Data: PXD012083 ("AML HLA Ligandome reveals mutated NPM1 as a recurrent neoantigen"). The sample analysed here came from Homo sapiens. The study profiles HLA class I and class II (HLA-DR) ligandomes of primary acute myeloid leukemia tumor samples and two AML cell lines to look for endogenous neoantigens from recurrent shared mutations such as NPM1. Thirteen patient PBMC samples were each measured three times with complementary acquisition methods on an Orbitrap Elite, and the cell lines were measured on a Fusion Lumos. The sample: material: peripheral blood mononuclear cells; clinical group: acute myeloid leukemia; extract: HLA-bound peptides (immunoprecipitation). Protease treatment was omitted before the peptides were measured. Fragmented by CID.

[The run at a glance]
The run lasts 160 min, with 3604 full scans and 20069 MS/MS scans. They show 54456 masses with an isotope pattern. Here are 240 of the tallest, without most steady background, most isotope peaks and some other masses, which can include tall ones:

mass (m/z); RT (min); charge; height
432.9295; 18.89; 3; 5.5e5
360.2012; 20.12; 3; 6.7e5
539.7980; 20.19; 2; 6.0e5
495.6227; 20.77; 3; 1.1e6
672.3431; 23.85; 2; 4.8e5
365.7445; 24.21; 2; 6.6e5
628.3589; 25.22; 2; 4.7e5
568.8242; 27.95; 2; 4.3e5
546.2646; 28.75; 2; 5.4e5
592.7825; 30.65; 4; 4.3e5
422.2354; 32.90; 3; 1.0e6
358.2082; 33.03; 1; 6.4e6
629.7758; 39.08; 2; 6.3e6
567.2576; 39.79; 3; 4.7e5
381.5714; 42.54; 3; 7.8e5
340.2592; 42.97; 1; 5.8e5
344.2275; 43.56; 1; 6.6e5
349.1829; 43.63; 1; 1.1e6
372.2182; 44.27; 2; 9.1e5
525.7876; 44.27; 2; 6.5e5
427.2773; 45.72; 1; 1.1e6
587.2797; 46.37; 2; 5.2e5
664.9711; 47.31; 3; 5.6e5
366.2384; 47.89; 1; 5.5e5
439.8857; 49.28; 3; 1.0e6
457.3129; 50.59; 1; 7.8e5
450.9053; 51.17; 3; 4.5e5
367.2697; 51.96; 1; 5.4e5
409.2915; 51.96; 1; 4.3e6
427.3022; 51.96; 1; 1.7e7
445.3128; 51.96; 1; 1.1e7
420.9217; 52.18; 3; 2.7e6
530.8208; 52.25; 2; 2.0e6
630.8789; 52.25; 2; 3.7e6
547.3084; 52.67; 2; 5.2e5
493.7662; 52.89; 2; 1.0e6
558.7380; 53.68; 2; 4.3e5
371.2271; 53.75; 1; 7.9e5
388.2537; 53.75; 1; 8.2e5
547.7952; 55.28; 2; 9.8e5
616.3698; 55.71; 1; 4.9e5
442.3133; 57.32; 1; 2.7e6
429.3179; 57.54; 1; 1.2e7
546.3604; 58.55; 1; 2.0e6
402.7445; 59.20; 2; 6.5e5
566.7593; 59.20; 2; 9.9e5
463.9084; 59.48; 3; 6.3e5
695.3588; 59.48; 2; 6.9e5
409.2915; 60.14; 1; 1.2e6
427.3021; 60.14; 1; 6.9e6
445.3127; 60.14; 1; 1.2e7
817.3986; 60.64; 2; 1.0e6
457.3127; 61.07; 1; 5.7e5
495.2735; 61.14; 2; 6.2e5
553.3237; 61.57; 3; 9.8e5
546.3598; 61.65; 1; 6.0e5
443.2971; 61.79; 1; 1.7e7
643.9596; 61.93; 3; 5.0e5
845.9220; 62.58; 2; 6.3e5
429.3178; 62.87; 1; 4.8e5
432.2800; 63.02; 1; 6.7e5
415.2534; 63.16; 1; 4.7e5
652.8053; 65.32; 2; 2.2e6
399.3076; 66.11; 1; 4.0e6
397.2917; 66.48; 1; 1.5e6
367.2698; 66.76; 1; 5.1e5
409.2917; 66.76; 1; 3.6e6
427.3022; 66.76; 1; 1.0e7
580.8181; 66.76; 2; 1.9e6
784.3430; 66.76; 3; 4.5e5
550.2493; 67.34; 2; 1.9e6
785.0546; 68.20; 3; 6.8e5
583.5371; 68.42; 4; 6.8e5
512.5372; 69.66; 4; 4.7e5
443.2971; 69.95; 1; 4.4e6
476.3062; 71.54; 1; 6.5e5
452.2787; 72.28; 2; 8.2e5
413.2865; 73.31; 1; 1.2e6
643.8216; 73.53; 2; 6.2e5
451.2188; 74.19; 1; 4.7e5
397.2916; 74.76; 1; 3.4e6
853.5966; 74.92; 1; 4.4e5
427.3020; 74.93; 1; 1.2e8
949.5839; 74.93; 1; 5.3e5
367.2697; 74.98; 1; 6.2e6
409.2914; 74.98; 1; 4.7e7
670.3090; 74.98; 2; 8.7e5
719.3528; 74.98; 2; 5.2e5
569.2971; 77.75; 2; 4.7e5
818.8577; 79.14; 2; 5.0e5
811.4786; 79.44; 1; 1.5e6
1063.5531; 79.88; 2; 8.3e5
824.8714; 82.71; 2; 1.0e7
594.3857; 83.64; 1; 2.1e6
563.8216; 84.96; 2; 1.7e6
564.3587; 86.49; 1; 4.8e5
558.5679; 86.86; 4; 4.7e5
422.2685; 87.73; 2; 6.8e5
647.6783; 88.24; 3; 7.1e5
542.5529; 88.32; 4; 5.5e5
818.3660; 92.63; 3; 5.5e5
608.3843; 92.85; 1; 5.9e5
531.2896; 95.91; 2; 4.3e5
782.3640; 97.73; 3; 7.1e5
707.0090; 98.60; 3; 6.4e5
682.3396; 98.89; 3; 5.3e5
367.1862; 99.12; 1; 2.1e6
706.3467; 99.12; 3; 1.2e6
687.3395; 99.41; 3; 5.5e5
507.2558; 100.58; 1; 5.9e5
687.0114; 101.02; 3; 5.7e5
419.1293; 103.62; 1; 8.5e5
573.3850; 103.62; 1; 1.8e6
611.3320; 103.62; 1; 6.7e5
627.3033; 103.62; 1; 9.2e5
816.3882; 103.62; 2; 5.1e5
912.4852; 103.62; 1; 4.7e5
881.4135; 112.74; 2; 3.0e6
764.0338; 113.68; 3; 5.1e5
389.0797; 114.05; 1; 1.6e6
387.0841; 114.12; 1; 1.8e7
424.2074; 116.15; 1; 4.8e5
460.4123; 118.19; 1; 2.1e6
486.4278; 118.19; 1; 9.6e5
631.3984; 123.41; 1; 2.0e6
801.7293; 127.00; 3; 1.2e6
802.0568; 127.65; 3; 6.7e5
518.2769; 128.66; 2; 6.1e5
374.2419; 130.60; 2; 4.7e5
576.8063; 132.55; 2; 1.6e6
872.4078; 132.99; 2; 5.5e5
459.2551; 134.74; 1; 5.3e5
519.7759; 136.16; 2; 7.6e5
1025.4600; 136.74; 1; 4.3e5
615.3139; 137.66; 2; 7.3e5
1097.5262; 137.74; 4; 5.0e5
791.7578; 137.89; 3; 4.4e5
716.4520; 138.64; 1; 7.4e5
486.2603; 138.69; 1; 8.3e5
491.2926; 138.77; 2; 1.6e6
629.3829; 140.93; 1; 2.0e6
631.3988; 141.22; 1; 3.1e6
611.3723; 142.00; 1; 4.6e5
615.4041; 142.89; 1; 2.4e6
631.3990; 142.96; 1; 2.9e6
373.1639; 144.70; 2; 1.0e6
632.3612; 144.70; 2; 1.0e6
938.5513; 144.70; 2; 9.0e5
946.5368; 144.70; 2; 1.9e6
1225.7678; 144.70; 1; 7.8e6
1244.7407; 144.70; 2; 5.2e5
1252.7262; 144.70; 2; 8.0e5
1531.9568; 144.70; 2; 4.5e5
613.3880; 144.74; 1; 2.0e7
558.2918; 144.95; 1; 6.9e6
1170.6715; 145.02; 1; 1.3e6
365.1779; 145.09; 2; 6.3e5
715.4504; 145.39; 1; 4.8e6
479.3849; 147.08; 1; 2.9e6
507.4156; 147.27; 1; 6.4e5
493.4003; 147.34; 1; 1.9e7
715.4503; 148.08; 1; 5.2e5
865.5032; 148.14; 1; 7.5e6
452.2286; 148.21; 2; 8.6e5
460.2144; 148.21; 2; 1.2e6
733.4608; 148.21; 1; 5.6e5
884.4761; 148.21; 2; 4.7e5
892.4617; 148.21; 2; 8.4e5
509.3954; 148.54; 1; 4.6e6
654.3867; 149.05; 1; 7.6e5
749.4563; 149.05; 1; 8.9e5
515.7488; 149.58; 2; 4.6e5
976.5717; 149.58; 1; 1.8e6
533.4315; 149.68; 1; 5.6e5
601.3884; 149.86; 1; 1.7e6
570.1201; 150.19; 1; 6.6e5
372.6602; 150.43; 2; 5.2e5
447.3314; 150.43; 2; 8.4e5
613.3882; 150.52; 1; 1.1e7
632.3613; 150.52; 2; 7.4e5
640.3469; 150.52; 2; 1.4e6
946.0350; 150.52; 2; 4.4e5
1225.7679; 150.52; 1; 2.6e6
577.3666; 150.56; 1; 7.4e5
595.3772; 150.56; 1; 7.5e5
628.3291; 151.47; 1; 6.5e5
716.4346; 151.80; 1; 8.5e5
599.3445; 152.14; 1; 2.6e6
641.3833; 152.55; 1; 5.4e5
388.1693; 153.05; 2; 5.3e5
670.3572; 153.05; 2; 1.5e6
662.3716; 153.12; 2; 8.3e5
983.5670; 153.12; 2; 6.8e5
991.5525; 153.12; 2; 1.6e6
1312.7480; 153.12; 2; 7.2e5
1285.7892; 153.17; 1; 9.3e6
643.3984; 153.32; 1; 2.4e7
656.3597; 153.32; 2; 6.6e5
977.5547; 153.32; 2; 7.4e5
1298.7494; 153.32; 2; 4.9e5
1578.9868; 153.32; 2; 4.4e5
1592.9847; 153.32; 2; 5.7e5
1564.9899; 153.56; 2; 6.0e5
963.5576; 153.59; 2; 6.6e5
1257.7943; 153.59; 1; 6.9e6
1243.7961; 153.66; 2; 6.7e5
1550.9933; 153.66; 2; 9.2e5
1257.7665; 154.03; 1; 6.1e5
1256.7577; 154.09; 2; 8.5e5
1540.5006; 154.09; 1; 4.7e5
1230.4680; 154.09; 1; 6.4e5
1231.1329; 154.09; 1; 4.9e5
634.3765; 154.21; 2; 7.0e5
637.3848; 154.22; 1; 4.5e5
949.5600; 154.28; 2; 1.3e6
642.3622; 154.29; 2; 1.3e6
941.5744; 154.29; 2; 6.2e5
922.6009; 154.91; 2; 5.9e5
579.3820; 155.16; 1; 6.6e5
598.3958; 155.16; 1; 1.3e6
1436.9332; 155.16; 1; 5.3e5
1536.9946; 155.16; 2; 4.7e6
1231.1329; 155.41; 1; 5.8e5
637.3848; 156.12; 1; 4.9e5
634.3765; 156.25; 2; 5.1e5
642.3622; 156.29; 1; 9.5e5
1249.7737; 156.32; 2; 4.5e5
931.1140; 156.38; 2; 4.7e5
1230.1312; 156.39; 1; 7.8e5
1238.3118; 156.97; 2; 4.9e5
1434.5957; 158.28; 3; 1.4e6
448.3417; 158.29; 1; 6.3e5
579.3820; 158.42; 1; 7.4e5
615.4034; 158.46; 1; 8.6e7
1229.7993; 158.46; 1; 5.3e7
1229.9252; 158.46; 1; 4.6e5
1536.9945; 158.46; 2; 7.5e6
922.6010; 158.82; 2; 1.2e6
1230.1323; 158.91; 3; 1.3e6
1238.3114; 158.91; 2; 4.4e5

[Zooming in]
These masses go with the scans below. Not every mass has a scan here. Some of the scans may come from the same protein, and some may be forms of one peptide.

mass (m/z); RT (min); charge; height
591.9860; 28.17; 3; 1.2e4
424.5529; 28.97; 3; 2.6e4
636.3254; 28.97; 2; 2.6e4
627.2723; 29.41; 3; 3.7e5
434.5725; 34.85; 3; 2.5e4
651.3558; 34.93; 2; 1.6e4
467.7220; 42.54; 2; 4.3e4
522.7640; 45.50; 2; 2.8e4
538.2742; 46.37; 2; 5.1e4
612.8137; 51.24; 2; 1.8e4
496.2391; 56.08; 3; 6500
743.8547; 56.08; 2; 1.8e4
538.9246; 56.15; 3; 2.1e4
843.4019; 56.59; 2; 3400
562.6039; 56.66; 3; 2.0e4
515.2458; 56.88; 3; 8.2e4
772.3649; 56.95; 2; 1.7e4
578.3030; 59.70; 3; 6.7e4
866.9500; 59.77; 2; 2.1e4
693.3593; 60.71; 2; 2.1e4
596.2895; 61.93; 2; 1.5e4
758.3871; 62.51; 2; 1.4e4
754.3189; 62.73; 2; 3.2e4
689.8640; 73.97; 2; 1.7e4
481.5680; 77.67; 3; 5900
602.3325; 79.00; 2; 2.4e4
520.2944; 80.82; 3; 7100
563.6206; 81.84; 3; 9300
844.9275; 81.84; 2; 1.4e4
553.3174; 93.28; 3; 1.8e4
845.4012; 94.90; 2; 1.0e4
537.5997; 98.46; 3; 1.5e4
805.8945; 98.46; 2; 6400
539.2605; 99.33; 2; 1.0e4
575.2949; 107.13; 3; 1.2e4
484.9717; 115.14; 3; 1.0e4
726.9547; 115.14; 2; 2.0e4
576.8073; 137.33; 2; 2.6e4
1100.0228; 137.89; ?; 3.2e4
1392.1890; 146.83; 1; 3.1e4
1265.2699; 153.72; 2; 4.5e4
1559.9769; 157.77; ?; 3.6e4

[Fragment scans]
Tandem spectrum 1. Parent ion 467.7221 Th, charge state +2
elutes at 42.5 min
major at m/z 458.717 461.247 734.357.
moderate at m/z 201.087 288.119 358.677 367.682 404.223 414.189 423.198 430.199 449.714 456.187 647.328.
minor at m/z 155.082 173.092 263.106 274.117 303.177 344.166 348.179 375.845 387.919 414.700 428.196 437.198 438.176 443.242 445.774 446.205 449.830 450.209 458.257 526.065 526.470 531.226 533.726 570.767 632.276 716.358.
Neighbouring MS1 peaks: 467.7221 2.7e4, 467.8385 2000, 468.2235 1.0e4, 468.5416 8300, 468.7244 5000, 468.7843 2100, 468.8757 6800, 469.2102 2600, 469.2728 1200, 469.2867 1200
Sequence: AESWGTGRA
Confidence: almost certain, 99%
Marked peaks:
- 173.092: a2
- 201.087: b2
- 274.117: internal SW
- 288.119: b3
- 303.177: y3
- 358.677: y7-H2O++
- 367.682: y7++
- 404.223: y4
- 414.189: b8-H2O++
- 423.198: b8++
- 456.187: b4-H2O
- 458.717: p-H2O++
- 461.247: y5
- 647.328: y6
- 734.357: y7

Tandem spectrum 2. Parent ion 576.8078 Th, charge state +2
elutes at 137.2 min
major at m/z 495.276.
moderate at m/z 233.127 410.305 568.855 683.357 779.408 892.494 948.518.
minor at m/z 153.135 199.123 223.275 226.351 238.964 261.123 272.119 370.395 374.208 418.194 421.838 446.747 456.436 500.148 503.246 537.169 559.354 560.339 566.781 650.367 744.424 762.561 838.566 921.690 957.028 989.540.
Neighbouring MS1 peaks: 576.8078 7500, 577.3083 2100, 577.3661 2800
Sequence: YPLEKIGFW
Confidence: almost certain, 99%
Marked peaks:
- 233.127: a2
- 261.123: b2
- 374.208: b3
- 446.747: y7++
- 495.276: y8++
- 503.246: b4
- 650.367: y5
- 744.424: b6
- 779.408: y6
- 892.494: y7
- 948.518: b8
- 989.540: y8

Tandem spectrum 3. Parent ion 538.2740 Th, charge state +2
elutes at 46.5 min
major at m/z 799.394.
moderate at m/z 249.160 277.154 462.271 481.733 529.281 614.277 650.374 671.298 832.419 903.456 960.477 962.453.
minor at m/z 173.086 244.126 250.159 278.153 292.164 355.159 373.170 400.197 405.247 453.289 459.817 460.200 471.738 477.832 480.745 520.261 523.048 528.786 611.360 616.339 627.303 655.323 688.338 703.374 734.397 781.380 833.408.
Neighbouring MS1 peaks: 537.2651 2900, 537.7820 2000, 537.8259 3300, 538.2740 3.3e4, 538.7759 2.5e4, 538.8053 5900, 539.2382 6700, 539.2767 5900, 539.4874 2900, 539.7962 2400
Sequence: IYKGPGSEAGP
Confidence: almost certain, 99%
Marked peaks:
- 244.126: y3
- 249.160: a2
- 277.154: b2
- 292.164: internal YK
- 355.159: y4-H2O
- 373.170: y4
- 400.197: y9++
- 405.247: b3
- 460.200: y5
- 462.271: b4
- 471.738: b10-H2O++
- 480.745: b10++
- 481.733: y10++
- 614.277: y7
- 616.339: b6
- 671.298: y8
- 703.374: b7
- 781.380: y9-H2O
- 799.394: y9
- 832.419: b8
- 903.456: b9
- 960.477: b10
- 962.453: y10

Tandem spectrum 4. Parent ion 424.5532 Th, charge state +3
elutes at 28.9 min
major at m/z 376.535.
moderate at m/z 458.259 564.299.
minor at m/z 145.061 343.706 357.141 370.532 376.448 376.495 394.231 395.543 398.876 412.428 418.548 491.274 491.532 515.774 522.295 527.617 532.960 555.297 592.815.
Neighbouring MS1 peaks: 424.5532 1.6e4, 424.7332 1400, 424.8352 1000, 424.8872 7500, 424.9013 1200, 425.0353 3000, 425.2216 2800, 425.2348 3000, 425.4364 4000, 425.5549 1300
Sequence: SGPDGATGRGQRI
Confidence: almost certain, 99%
Marked peaks:
- 145.061: b2
- 343.706: y6++
- 357.141: b4
- 376.535: y11+++
- 394.231: y7++
- 395.543: y12+++
- 418.548: p-H2O+++
- 458.259: y9++
- 515.774: y10++
- 555.297: y11-H2O++
- 564.299: y11++
- 592.815: y12++

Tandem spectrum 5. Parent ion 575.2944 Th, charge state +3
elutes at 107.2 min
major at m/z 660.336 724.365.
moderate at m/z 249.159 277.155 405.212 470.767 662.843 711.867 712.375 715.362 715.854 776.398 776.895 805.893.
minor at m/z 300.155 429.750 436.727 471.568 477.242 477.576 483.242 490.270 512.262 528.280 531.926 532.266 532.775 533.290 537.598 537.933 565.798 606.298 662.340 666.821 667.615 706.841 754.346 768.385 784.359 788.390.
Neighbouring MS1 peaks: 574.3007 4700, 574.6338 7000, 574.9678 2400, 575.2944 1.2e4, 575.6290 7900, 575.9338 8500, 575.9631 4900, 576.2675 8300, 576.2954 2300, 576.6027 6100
Sequence: LYQYTDGKFNSKFI
Confidence: highly likely, 90%
Marked peaks:
- 249.159: a2
- 277.155: b2
- 405.212: b3
- 470.767: y8++
- 528.280: y9++
- 537.598: y13+++
- 537.933: y13+++ iso1
- 660.336: y11++
- 715.362: y12-H2O++
- 715.854: y12-NH3++
- 724.365: y12++
- 784.359: b6
- 805.893: y13++

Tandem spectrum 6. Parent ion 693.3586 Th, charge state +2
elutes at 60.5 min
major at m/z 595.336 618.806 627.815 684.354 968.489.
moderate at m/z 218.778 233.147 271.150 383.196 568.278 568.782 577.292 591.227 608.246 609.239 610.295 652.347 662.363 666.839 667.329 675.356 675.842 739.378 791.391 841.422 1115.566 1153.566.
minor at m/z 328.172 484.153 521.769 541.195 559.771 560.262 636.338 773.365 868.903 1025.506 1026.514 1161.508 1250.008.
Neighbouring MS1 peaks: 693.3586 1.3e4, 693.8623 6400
Sequence: NRGPGLGSTQGQTI
Confidence: almost certain, 99%
Marked peaks:
- 233.147: y2
- 271.150: b2
- 328.172: b3
- 568.278: b12-H2O++
- 568.782: b12-NH3++
- 577.292: b12++
- 595.336: b6
- 618.806: b13-H2O++
- 627.815: b13++
- 636.338: y13++
- 652.347: b7
- 684.354: p-H2O++
- 739.378: b8
- 773.365: y8-H2O
- 791.391: y8
- 968.489: b10
- 1025.506: b11
- 1026.514: b11 iso1
- 1115.566: y12
- 1153.566: b12

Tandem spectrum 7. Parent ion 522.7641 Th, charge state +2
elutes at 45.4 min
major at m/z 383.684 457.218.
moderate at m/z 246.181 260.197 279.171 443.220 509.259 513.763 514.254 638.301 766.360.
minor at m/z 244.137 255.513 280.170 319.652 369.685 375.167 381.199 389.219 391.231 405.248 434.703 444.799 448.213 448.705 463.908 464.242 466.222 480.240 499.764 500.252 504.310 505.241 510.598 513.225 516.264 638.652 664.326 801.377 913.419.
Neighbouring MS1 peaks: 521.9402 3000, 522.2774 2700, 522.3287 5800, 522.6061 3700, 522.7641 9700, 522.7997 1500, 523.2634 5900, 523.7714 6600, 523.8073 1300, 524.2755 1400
Sequence: SRHQEQFI
Confidence: almost certain, 99%
Marked peaks:
- 244.137: b2
- 279.171: y2
- 319.652: b5++
- 375.167: b6-NH3++
- 381.199: b3
- 383.684: b6++
- 389.219: y3-H2O
- 448.213: b7-H2O++
- 448.705: b7-NH3++
- 457.218: b7++
- 509.259: b4
- 513.763: p-H2O++
- 514.254: p-NH3++
- 638.301: b5
- 664.326: y5
- 766.360: b6
- 801.377: y6
- 913.419: b7

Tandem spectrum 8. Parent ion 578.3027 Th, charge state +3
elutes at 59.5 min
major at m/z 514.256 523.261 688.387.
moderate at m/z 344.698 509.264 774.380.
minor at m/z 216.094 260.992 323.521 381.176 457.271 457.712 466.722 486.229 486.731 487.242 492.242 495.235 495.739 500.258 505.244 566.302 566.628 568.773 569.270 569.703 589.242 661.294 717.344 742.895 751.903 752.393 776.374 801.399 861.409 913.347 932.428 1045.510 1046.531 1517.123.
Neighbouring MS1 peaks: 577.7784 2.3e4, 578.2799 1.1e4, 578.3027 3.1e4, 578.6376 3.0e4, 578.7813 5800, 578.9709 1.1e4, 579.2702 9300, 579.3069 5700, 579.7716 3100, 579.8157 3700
Sequence: TETQEKNTLPTKETI
Confidence: highly likely, 90%
Marked peaks:
- 344.698: y6++
- 457.712: b8-H2O++
- 466.722: b8++
- 514.256: b9-H2O++
- 523.261: b9++
- 589.242: b5
- 688.387: y6
- 717.344: b6
- 742.895: y13-H2O++
- 751.903: y13++
- 801.399: b14++
- 932.428: b8
- 1045.510: b9

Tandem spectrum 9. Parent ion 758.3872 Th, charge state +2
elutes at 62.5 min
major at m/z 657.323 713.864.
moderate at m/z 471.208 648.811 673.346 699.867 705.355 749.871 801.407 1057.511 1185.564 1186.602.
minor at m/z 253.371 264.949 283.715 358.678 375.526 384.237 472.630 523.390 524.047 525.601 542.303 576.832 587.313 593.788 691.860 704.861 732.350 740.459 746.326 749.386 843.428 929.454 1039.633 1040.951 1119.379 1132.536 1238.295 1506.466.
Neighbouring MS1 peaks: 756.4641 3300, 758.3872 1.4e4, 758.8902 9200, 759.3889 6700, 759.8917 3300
Sequence: NIRASMQQQQQLA
Confidence: almost certain, 99%
Marked peaks:
- 384.237: b3
- 542.303: b5
- 587.313: y5
- 648.811: b11-NH3++
- 657.323: b11++
- 673.346: b6
- 704.861: b12-H2O++
- 705.355: b12-NH3++
- 713.864: b12++
- 749.386: p-H2O++
- 749.871: p-NH3++
- 801.407: b7
- 843.428: y7
- 929.454: b8
- 1057.511: b9
- 1132.536: y10
- 1185.564: b10

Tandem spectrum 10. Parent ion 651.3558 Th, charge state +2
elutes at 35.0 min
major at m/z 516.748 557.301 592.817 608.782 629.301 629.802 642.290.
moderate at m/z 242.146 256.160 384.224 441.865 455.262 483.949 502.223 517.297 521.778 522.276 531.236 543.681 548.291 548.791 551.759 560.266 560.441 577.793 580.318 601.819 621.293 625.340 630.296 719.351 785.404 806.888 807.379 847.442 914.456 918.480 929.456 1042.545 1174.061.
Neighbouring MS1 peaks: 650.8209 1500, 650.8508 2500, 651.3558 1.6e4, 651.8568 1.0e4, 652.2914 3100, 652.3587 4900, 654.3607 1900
Sequence: AALQAKSDEKAAV
Confidence: almost certain, 99%
Marked peaks:
- 384.224: b4
- 455.262: b5
- 517.297: y5
- 521.778: b10++
- 548.291: b11-H2O++
- 548.791: b11-NH3++
- 557.301: b11++
- 580.318: y11++
- 592.817: b12++
- 719.351: y7
- 785.404: b8
- 847.442: y8
- 914.456: b9
- 918.480: y9
- 1042.545: b10

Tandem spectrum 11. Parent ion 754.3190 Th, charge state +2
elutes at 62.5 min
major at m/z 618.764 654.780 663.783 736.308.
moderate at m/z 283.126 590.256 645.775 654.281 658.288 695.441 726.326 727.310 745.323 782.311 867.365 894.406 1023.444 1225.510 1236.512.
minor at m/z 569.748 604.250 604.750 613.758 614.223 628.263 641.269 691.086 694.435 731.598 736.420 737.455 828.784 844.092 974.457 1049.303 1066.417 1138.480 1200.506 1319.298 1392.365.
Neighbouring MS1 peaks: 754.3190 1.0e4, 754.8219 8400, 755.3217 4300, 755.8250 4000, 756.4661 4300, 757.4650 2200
Sequence: AEAPGHYPAEDSTY
Confidence: almost certain, 99%
Marked peaks:
- 283.126: y2
- 569.748: b11++
- 604.250: b12-H2O++
- 614.223: y5
- 618.764: y11++
- 654.281: y12++
- 654.780: b13-H2O++
- 663.783: b13++
- 726.326: b7
- 745.323: p-H2O++
- 782.311: y7
- 894.406: b9
- 1023.444: b10
- 1138.480: b11
- 1225.510: b12
- 1236.512: y11

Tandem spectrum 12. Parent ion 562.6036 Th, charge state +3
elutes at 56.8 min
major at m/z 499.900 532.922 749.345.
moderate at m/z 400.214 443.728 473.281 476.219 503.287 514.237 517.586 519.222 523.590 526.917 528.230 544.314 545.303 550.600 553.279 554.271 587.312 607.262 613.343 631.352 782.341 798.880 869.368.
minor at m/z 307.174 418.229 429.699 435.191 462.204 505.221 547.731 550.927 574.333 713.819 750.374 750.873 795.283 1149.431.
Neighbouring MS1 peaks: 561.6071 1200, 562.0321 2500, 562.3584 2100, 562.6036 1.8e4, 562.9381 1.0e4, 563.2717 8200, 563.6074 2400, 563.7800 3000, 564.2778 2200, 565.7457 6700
Sequence: AGHQTSAESWGTGRAVA
Confidence: almost certain, 99%
Marked peaks:
- 307.174: y7-H2O++
- 400.214: y8-H2O++
- 435.191: b9++
- 443.728: y9-H2O++
- 473.281: y5
- 519.222: b10-H2O++
- 528.230: b10++
- 547.731: b11-H2O++
- 574.333: y6
- 607.262: b12++
- 613.343: y7-H2O
- 631.352: y7
- 713.819: b14++
- 749.345: b15++
- 782.341: b8
- 798.880: b16++
- 869.368: b9

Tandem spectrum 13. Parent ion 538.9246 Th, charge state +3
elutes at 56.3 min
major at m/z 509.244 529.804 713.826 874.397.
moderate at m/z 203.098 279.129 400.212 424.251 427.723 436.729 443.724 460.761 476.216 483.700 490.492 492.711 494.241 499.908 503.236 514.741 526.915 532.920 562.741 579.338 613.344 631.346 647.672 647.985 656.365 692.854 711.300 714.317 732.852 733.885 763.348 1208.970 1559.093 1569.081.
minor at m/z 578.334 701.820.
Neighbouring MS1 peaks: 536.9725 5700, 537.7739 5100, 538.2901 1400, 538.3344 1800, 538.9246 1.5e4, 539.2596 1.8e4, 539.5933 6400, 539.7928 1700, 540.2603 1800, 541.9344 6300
Against scan 12, this peptide measures about 71.04 Da lighter. The peaks in common include that scan's y7. Shifted by that mass, divided by the ion's charge: that scan's b8 to 711.300 (b7 here), b10++ to 492.711 (b9++ here), b15++ to 713.826 (b14++ here), b16++ to 763.348 (b15++ here).
Sequence: GHQTSAESWGTGRAVA
Confidence: highly likely, 90%
Marked peaks:
- 400.212: y8-H2O++
- 443.724: y9-H2O++
- 483.700: b9-H2O++
- 492.711: b9++
- 532.920: p-H2O+++
- 562.741: b11-H2O++
- 613.344: y7-H2O
- 631.346: y7
- 701.820: y14-H2O++
- 711.300: b7
- 713.826: b14++
- 763.348: b15++

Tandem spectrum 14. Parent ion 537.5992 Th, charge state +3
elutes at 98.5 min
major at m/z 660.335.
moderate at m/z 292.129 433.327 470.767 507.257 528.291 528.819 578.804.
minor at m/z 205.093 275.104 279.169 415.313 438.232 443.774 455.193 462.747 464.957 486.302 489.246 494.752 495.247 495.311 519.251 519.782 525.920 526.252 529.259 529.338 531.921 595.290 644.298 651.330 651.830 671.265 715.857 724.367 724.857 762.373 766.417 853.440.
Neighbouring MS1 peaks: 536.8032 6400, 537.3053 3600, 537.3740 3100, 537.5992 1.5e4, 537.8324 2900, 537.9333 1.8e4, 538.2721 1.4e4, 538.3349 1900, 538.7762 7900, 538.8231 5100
Relative to scan 5, the neutral mass is about 113.09 Da lighter. Recurring here: scan 5's y8++, y11++ and y12++. Shifted by that mass: scan 5's b3 to 292.129 (b2 here), b6 to 671.265 (b5 here).
Sequence: YQYTDGKFNSKFI
Confidence: highly likely, 90%
Marked peaks:
- 275.104: b2-NH3
- 279.169: y2
- 292.129: b2
- 455.193: b3
- 470.767: y8++
- 531.921: p-NH3+++
- 578.804: y10++
- 651.330: y11-H2O++
- 660.335: y11++
- 671.265: b5
- 715.857: y12-NH3++
- 724.367: y12++

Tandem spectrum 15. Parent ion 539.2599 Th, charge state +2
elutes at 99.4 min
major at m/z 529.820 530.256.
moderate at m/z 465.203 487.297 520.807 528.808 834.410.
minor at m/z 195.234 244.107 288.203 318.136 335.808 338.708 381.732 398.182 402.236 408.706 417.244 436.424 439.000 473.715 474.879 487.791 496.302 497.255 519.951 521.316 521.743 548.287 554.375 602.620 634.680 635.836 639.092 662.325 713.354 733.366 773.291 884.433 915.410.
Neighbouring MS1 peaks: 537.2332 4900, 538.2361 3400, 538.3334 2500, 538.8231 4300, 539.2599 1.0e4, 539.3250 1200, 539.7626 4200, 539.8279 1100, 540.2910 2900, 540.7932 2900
Sequence: GWTANMERI
Confidence: almost certain, 99%
Marked peaks:
- 244.107: b2
- 288.203: y2
- 398.182: b4-H2O
- 408.706: y7-H2O++
- 417.244: y3
- 465.203: b8-NH3++
- 473.715: b8++
- 530.256: p-H2O++
- 548.287: y4
- 662.325: y5
- 733.366: y6
- 773.291: b7-NH3
- 834.410: y7

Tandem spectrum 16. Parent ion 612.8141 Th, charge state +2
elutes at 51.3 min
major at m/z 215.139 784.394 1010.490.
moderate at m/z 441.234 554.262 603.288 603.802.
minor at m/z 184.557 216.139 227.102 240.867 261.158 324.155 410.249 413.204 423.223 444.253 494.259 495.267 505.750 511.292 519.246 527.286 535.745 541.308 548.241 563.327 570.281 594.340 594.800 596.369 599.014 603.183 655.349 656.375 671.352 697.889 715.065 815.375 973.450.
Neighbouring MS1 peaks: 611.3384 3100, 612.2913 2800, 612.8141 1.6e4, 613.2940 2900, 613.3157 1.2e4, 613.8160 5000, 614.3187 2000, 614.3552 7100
Sequence: RGPVSGTEPEPV
Confidence: highly likely, 90%
Marked peaks:
- 215.139: y2
- 227.102: internal EP
- 324.155: internal PEP
- 410.249: b4
- 423.223: y4-H2O
- 441.234: y4
- 505.750: b10++
- 570.281: y5
- 603.802: p-H2O++
- 655.349: b7
- 784.394: b8
- 815.375: y8
- 1010.490: b10

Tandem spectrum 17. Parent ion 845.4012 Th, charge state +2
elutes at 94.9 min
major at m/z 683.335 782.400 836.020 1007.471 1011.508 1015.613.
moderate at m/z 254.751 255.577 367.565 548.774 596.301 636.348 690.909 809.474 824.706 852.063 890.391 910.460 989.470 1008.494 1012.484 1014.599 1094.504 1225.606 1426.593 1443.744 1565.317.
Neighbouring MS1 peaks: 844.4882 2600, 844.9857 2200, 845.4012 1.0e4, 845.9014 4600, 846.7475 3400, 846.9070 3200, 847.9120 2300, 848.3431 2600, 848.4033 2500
Sequence: STFEDVTQVSSAYQK
Confidence: highly likely, 90%
Marked peaks:
- 596.301: y5
- 683.335: y6
- 782.400: y7
- 890.391: b8-H2O
- 910.460: y8
- 1007.471: b9
- 1011.508: y9
- 1094.504: b10
- 1225.606: y11

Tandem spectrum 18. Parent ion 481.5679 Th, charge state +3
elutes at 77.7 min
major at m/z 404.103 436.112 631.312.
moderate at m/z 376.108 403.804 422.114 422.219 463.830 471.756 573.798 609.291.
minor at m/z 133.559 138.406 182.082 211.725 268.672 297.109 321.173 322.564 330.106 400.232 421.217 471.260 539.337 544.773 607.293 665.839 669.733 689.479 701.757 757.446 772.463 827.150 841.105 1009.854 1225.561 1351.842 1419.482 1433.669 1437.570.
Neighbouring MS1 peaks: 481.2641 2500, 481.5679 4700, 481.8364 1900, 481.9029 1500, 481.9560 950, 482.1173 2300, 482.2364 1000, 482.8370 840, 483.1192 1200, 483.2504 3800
Sequence: ADRVDKSAVGFDY
Confidence: highly likely, 90%
Marked peaks:
- 182.082: y1
- 297.109: y2
- 422.219: b8++
- 471.756: b9++
- 573.798: b11++
- 631.312: b12++

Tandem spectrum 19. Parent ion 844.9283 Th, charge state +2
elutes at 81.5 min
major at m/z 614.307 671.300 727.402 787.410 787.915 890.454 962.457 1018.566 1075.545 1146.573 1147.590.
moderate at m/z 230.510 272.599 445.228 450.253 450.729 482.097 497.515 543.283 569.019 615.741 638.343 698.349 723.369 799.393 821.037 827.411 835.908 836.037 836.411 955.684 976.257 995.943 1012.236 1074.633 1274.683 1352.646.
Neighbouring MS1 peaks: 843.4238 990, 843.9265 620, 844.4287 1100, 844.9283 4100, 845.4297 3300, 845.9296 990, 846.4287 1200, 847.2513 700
Relative to scan 3, the neutral mass is about 613.31 Da heavier. Recurring here: scan 3's y8, y9 and y10. Moved by the same mass, divided by the ion's charge: scan 3's b2 to 890.454 (b8 here), b3 to 1018.566 (b9 here), b10++ to 787.410 (b16++ here).
Sequence: DGLEKAIYKGPGSEAGP
Confidence: almost certain, 99%
Marked peaks:
- 543.283: b5
- 614.307: b6
- 671.300: y8
- 723.369: b14++
- 727.402: b7
- 787.410: b16++
- 787.915: b16++ iso1
- 799.393: y9
- 835.908: p-H2O++
- 836.411: p-NH3++
- 890.454: b8
- 962.457: y10
- 1018.566: b9
- 1075.545: y11
- 1146.573: y12
- 1274.683: y13

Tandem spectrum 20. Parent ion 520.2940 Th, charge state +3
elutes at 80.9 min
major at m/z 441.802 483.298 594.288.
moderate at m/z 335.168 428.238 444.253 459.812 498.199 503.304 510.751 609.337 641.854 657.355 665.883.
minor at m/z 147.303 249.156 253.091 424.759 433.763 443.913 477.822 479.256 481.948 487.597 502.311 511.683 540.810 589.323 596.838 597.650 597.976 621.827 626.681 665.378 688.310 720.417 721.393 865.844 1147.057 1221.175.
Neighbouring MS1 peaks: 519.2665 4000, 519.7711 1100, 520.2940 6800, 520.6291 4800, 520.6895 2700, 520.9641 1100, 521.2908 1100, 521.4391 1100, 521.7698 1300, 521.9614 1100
Sequence: DIIHDPGRGAPLAKV
Confidence: almost certain, 99%
Marked peaks:
- 253.091: internal HD
- 444.253: y13+++
- 479.256: b4
- 481.948: y14+++
- 483.298: y10++
- 540.810: y11++
- 594.288: b5
- 609.337: y12++
- 621.827: b12++
- 657.355: b13++
- 665.883: y13++
- 721.393: b14++

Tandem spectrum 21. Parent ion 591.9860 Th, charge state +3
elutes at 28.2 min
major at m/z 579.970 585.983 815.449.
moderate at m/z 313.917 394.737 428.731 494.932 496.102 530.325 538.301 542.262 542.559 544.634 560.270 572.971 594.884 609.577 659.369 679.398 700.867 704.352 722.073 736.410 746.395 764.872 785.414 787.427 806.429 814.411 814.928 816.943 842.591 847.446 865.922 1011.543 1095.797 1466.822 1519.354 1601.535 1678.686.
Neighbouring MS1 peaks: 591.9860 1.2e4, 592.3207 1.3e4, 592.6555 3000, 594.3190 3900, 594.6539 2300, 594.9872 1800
Sequence: GSGTTRPKAATSEGVQVK
Confidence: almost certain, 99%
Marked peaks:
- 428.731: b9++
- 530.325: y5
- 542.262: b6-H2O
- 560.270: b6
- 572.971: y17+++
- 585.983: p-H2O+++
- 659.369: y6
- 700.867: b15++
- 736.410: y14++
- 746.395: y7
- 764.872: b16++
- 785.414: b8
- 806.429: y16-H2O++
- 814.411: b17++
- 815.449: y16++
- 847.446: y8

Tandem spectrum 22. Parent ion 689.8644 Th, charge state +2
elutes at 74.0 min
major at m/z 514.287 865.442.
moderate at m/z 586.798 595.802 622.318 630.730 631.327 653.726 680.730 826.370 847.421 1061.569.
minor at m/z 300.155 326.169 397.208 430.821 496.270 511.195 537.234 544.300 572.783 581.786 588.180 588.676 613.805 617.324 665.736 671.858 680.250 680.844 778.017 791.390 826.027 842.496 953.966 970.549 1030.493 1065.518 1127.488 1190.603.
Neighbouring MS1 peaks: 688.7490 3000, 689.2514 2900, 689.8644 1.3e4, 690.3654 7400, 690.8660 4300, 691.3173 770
Sequence: SSAYQKTVPVEAV
Confidence: almost certain, 99%
Marked peaks:
- 300.155: y3-H2O
- 326.169: internal PVE
- 397.208: internal PVEA
- 496.270: y5-H2O
- 514.287: y5
- 537.234: b5
- 586.798: b11-H2O++
- 595.802: b11++
- 622.318: b12-H2O++
- 631.327: b12++
- 842.496: y8
- 847.421: b8-H2O
- 865.442: b8
- 970.549: y9
- 1061.569: b10
- 1190.603: b11

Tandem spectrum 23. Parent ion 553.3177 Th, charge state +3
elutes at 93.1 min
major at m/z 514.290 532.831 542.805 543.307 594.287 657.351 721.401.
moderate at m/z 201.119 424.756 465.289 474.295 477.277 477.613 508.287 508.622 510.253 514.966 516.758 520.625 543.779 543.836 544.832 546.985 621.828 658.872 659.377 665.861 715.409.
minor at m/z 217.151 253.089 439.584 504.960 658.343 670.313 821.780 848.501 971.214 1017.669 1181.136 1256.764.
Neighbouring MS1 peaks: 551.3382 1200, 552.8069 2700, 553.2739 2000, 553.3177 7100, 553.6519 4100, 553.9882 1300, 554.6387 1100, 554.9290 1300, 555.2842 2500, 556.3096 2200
Compared with scan 20, the neutral mass is about 99.07 Da heavier. Shared peaks include scan 20's b5, b12++, b13++ and b14++. Shifted by that mass, divided by the ion's charge: that scan's y10++ to 532.831 (y11++ here), y12++ to 658.872 (y13++ here), y13++ to 715.409 (y14++ here), y13+++ to 477.277 (y14+++ here).
Sequence: DIIHDPGRGAPLAKVV
Confidence: highly likely, 90%
Marked peaks:
- 201.119: a2
- 217.151: y2
- 439.584: y13+++
- 477.277: y14+++
- 477.613: y14+++ iso1
- 516.758: b10++
- 532.831: y11++
- 594.287: b5
- 621.828: b12++
- 657.351: b13++
- 658.872: y13++
- 715.409: y14++
- 721.401: b14++

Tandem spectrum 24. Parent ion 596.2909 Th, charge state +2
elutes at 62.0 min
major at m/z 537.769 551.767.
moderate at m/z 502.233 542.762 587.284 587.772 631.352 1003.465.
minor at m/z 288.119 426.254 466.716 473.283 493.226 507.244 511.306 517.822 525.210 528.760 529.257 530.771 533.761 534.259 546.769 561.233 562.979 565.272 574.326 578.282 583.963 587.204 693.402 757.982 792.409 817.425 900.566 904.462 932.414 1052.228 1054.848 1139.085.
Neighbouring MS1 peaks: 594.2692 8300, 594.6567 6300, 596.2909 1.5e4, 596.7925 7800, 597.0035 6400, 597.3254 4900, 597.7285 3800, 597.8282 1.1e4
Against scan 13, this peptide measures about 423.18 Da lighter. Shared peaks include that scan's y7. Shifted by that mass, divided by the ion's charge: that scan's b7 to 288.119 (b3 here), b14++ to 502.233 (b10++ here), b15++ to 551.767 (b11++ here).
Sequence: SAESWGTGRAVA
Confidence: almost certain, 99%
Marked peaks:
- 288.119: b3
- 466.716: b9++
- 473.283: y5
- 493.226: b10-H2O++
- 502.233: b10++
- 542.762: b11-H2O++
- 551.767: b11++
- 561.233: b5
- 574.326: y6
- 587.284: p-H2O++
- 587.772: p-NH3++
- 631.352: y7
- 817.425: y8
- 904.462: y9
- 932.414: b9
- 1003.465: b10

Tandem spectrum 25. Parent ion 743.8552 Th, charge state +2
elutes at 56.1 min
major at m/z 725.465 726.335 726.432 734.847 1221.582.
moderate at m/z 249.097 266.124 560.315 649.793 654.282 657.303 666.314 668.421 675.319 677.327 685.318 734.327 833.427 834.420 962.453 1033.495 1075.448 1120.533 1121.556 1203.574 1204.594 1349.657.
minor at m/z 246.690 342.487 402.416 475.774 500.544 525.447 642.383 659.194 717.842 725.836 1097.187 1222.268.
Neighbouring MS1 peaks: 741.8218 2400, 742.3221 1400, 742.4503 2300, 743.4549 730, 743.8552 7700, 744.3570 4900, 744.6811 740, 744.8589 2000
Sequence: HQTSAESWGTGRAV
Confidence: almost certain, 99%
Marked peaks:
- 249.097: b2-NH3
- 266.124: b2
- 560.315: y6
- 649.793: b12++
- 654.282: b6
- 666.314: y13-H2O++
- 675.319: y13++
- 685.318: b13++
- 734.847: p-H2O++
- 833.427: y8
- 962.453: y9
- 1033.495: y10
- 1120.533: y11
- 1203.574: y12-H2O
- 1221.582: y12
- 1349.657: y13

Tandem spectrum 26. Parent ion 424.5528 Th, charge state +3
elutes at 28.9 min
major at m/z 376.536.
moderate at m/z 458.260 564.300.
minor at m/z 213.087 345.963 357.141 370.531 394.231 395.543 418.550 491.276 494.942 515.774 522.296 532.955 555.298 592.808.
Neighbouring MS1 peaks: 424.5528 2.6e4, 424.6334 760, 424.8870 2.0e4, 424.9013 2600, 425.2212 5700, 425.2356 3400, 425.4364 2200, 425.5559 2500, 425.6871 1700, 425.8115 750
Same precursor as scan 4 and at about the same time. Recurring here: that scan's b4, y7++, y9++, y10++, y11++, y11+++, y12++ and y12+++.
Sequence: SGPDGATGRGQRI
Confidence: highly likely, 90%
Marked peaks:
- 357.141: b4
- 376.536: y11+++
- 394.231: y7++
- 395.543: y12+++
- 418.550: p-H2O+++
- 458.260: y9++
- 515.774: y10++
- 555.298: y11-H2O++
- 564.300: y11++
- 592.808: y12++

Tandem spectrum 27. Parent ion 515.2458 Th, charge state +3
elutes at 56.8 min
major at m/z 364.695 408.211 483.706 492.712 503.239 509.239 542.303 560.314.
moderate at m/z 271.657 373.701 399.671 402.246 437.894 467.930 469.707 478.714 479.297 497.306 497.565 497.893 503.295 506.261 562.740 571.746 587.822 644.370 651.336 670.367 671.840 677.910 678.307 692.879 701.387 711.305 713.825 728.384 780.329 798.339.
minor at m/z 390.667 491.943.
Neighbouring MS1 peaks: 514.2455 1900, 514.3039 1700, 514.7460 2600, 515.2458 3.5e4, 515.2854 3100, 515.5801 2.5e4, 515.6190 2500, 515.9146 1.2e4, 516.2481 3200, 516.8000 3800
Relative to scan 25, this peptide measures about 57.02 Da heavier. Shared peaks include scan 25's y6. Moved by the same mass, divided by the ion's charge: scan 25's b6 to 711.305 (b7 here), b12++ to 678.307 (b13++ here), b13++ to 713.825 (b14++ here).
Sequence: GHQTSAESWGTGRAV
Confidence: almost certain, 99%
Marked peaks:
- 271.657: y6-H2O++
- 364.695: y7-H2O++
- 373.701: y7++
- 390.667: b8-H2O++
- 399.671: b8++
- 402.246: y4
- 408.211: y8-H2O++
- 483.706: b9-H2O++
- 492.712: b9++
- 503.295: y5
- 509.239: p-H2O+++
- 542.303: y6-H2O
- 560.314: y6
- 562.740: b11-H2O++
- 571.746: b11++
- 678.307: b13++
- 711.305: b7
- 713.825: b14++
- 728.384: y7-H2O
- 780.329: b8-H2O
- 798.339: b8

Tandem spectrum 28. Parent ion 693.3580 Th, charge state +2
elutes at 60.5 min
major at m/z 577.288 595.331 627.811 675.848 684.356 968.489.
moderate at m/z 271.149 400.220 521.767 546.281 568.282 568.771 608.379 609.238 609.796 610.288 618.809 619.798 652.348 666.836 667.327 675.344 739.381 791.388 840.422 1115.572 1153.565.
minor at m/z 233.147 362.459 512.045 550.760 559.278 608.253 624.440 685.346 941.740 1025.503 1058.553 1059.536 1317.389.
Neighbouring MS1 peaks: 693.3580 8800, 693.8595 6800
Same precursor as scan 6 and at about the same time. Recurring here: that scan's b10, b11, b12, b12++, b13++, y2, y8 and y12.
Sequence: NRGPGLGSTQGQTI
Confidence: almost certain, 99%
Marked peaks:
- 233.147: y2
- 271.149: b2
- 400.220: y4-H2O
- 546.281: y5
- 568.282: b12-H2O++
- 568.771: b12-NH3++
- 577.288: b12++
- 595.331: b6
- 618.809: b13-H2O++
- 627.811: b13++
- 652.348: b7
- 684.356: p-H2O++
- 739.381: b8
- 791.388: y8
- 840.422: b9
- 968.489: b10
- 1025.503: b11
- 1058.553: y11
- 1115.572: y12
- 1153.565: b12

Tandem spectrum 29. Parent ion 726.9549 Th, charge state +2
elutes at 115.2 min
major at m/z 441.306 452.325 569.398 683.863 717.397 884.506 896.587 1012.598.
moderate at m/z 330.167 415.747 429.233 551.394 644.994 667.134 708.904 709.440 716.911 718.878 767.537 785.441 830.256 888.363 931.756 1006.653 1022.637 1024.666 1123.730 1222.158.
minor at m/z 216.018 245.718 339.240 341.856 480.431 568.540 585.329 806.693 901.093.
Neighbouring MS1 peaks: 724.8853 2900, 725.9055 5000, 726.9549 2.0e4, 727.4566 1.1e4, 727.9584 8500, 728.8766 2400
Sequence: SIEVKEVVKPLLV
Confidence: almost certain, 99%
Marked peaks:
- 330.167: b3
- 339.240: internal KPL
- 429.233: b4
- 441.306: y4
- 452.325: internal KPLL
- 569.398: y5
- 767.537: y7
- 785.441: b7
- 884.506: b8
- 896.587: y8
- 1006.653: y9-H2O
- 1012.598: b9
- 1024.666: y9
- 1123.730: y10

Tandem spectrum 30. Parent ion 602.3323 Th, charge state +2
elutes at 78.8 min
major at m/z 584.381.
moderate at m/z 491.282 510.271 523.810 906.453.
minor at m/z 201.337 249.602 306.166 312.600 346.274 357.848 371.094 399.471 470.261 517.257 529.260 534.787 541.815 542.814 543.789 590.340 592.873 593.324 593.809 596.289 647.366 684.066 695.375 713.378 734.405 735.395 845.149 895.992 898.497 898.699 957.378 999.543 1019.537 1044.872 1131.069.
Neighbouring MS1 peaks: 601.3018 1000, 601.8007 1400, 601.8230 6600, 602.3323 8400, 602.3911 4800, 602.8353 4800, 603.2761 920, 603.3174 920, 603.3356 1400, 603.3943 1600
Sequence: LALGDSGVGKTSV
Confidence: almost certain, 99%
Marked peaks:
- 306.166: y3
- 470.261: b5
- 491.282: y5
- 510.271: y11++
- 534.787: b12-H2O++
- 543.789: b12++
- 593.324: p-H2O++
- 647.366: y7
- 695.375: b8-H2O
- 713.378: b8
- 734.405: y8
- 898.497: b10
- 906.453: y10
- 999.543: b11
- 1019.537: y11

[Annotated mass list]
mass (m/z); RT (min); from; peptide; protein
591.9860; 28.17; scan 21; GSGTTRPKAATSEGVQVK; MECP2
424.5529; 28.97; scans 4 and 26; SGPDGATGRGQRI; RAB27A
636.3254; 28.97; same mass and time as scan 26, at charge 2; SGPDGATGRGQRI; RAB27A
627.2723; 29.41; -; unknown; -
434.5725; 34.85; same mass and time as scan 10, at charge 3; AALQAKSDEKAAV; RPL4
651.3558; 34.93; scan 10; AALQAKSDEKAAV; RPL4
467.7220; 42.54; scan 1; AESWGTGRA; RPL4
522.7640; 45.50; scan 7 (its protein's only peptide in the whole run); SRHQEQFI; RAD23A (rests on one peptide)
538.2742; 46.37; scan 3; IYKGPGSEAGP; COMT
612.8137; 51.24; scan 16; RGPVSGTEPEPV; CTTN
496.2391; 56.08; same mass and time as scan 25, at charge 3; HQTSAESWGTGRAV; RPL4
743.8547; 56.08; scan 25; HQTSAESWGTGRAV; RPL4
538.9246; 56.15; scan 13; GHQTSAESWGTGRAVA; RPL4
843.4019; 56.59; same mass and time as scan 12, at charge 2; AGHQTSAESWGTGRAVA; RPL4
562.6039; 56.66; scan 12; AGHQTSAESWGTGRAVA; RPL4
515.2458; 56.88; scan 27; GHQTSAESWGTGRAV; RPL4
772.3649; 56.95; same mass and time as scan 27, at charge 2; GHQTSAESWGTGRAV; RPL4
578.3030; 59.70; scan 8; TETQEKNTLPTKETI; TMSB10
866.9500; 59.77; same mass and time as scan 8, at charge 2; TETQEKNTLPTKETI; TMSB10
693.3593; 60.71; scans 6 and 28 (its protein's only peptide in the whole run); NRGPGLGSTQGQTI; PURA (rests on one peptide)
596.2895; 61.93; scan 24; SAESWGTGRAVA; RPL4
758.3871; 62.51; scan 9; NIRASMQQQQQLA; CHTOP
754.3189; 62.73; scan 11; AEAPGHYPAEDSTY; CTTN
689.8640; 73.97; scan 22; SSAYQKTVPVEAV; CTTN
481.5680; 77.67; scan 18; ADRVDKSAVGFDY; CTTN
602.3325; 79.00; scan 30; LALGDSGVGKTSV; RAB27A
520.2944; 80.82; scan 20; DIIHDPGRGAPLAKV; RPL8
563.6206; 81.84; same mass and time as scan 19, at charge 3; DGLEKAIYKGPGSEAGP; COMT
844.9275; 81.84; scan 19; DGLEKAIYKGPGSEAGP; COMT
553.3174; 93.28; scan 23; DIIHDPGRGAPLAKVV; RPL8
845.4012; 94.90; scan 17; STFEDVTQVSSAYQK; CTTN
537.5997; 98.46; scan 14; YQYTDGKFNSKFI; RAB27A
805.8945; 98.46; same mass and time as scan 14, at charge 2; YQYTDGKFNSKFI; RAB27A
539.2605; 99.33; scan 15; GWTANMERI; HSP90AB1 (or a close relative)
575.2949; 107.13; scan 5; LYQYTDGKFNSKFI; RAB27A
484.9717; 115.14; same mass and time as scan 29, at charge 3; SIEVKEVVKPLLV; MECP2
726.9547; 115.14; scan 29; SIEVKEVVKPLLV; MECP2
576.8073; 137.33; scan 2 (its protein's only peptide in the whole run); YPLEKIGFW; PEDS1 (rests on one peptide)
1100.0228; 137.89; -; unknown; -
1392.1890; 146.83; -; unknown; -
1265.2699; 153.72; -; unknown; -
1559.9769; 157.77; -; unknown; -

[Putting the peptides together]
- Scans 1, 10, 12, 13, 24, 25 and 27: 7 peptides of Large ribosomal subunit protein uL4 (RPL4, P36578). These scans cover residues 58-74 and 359-371 of its 427 residues.
- Scans 3 and 19: 2 peptides of Catechol O-methyltransferase (COMT, P21964). These scans cover residues 255-271 of its 271 residues.
- Scans 4, 5, 14, 26 and 30: 4 peptides of Ras-related protein Rab-27A (RAB27A, P51159). These scans cover residues 13-39 and 56-68 of its 221 residues.
- Scans 11, 16, 17, 18 and 22: 5 peptides of Src substrate cortactin (CTTN, Q14247). These scans cover residues 166-178, 322-343, 434-445 and 473-486 of its 550 residues.
- Scans 20 and 23: 2 peptides of Large ribosomal subunit protein uL2 (RPL8, P62917). These scans cover residues 47-62 of its 257 residues.
- Scans 21 and 29: 2 peptides of Methyl-CpG-binding protein 2 (MECP2, P51608). These scans cover residues 193-210 and 313-325 of its 486 residues.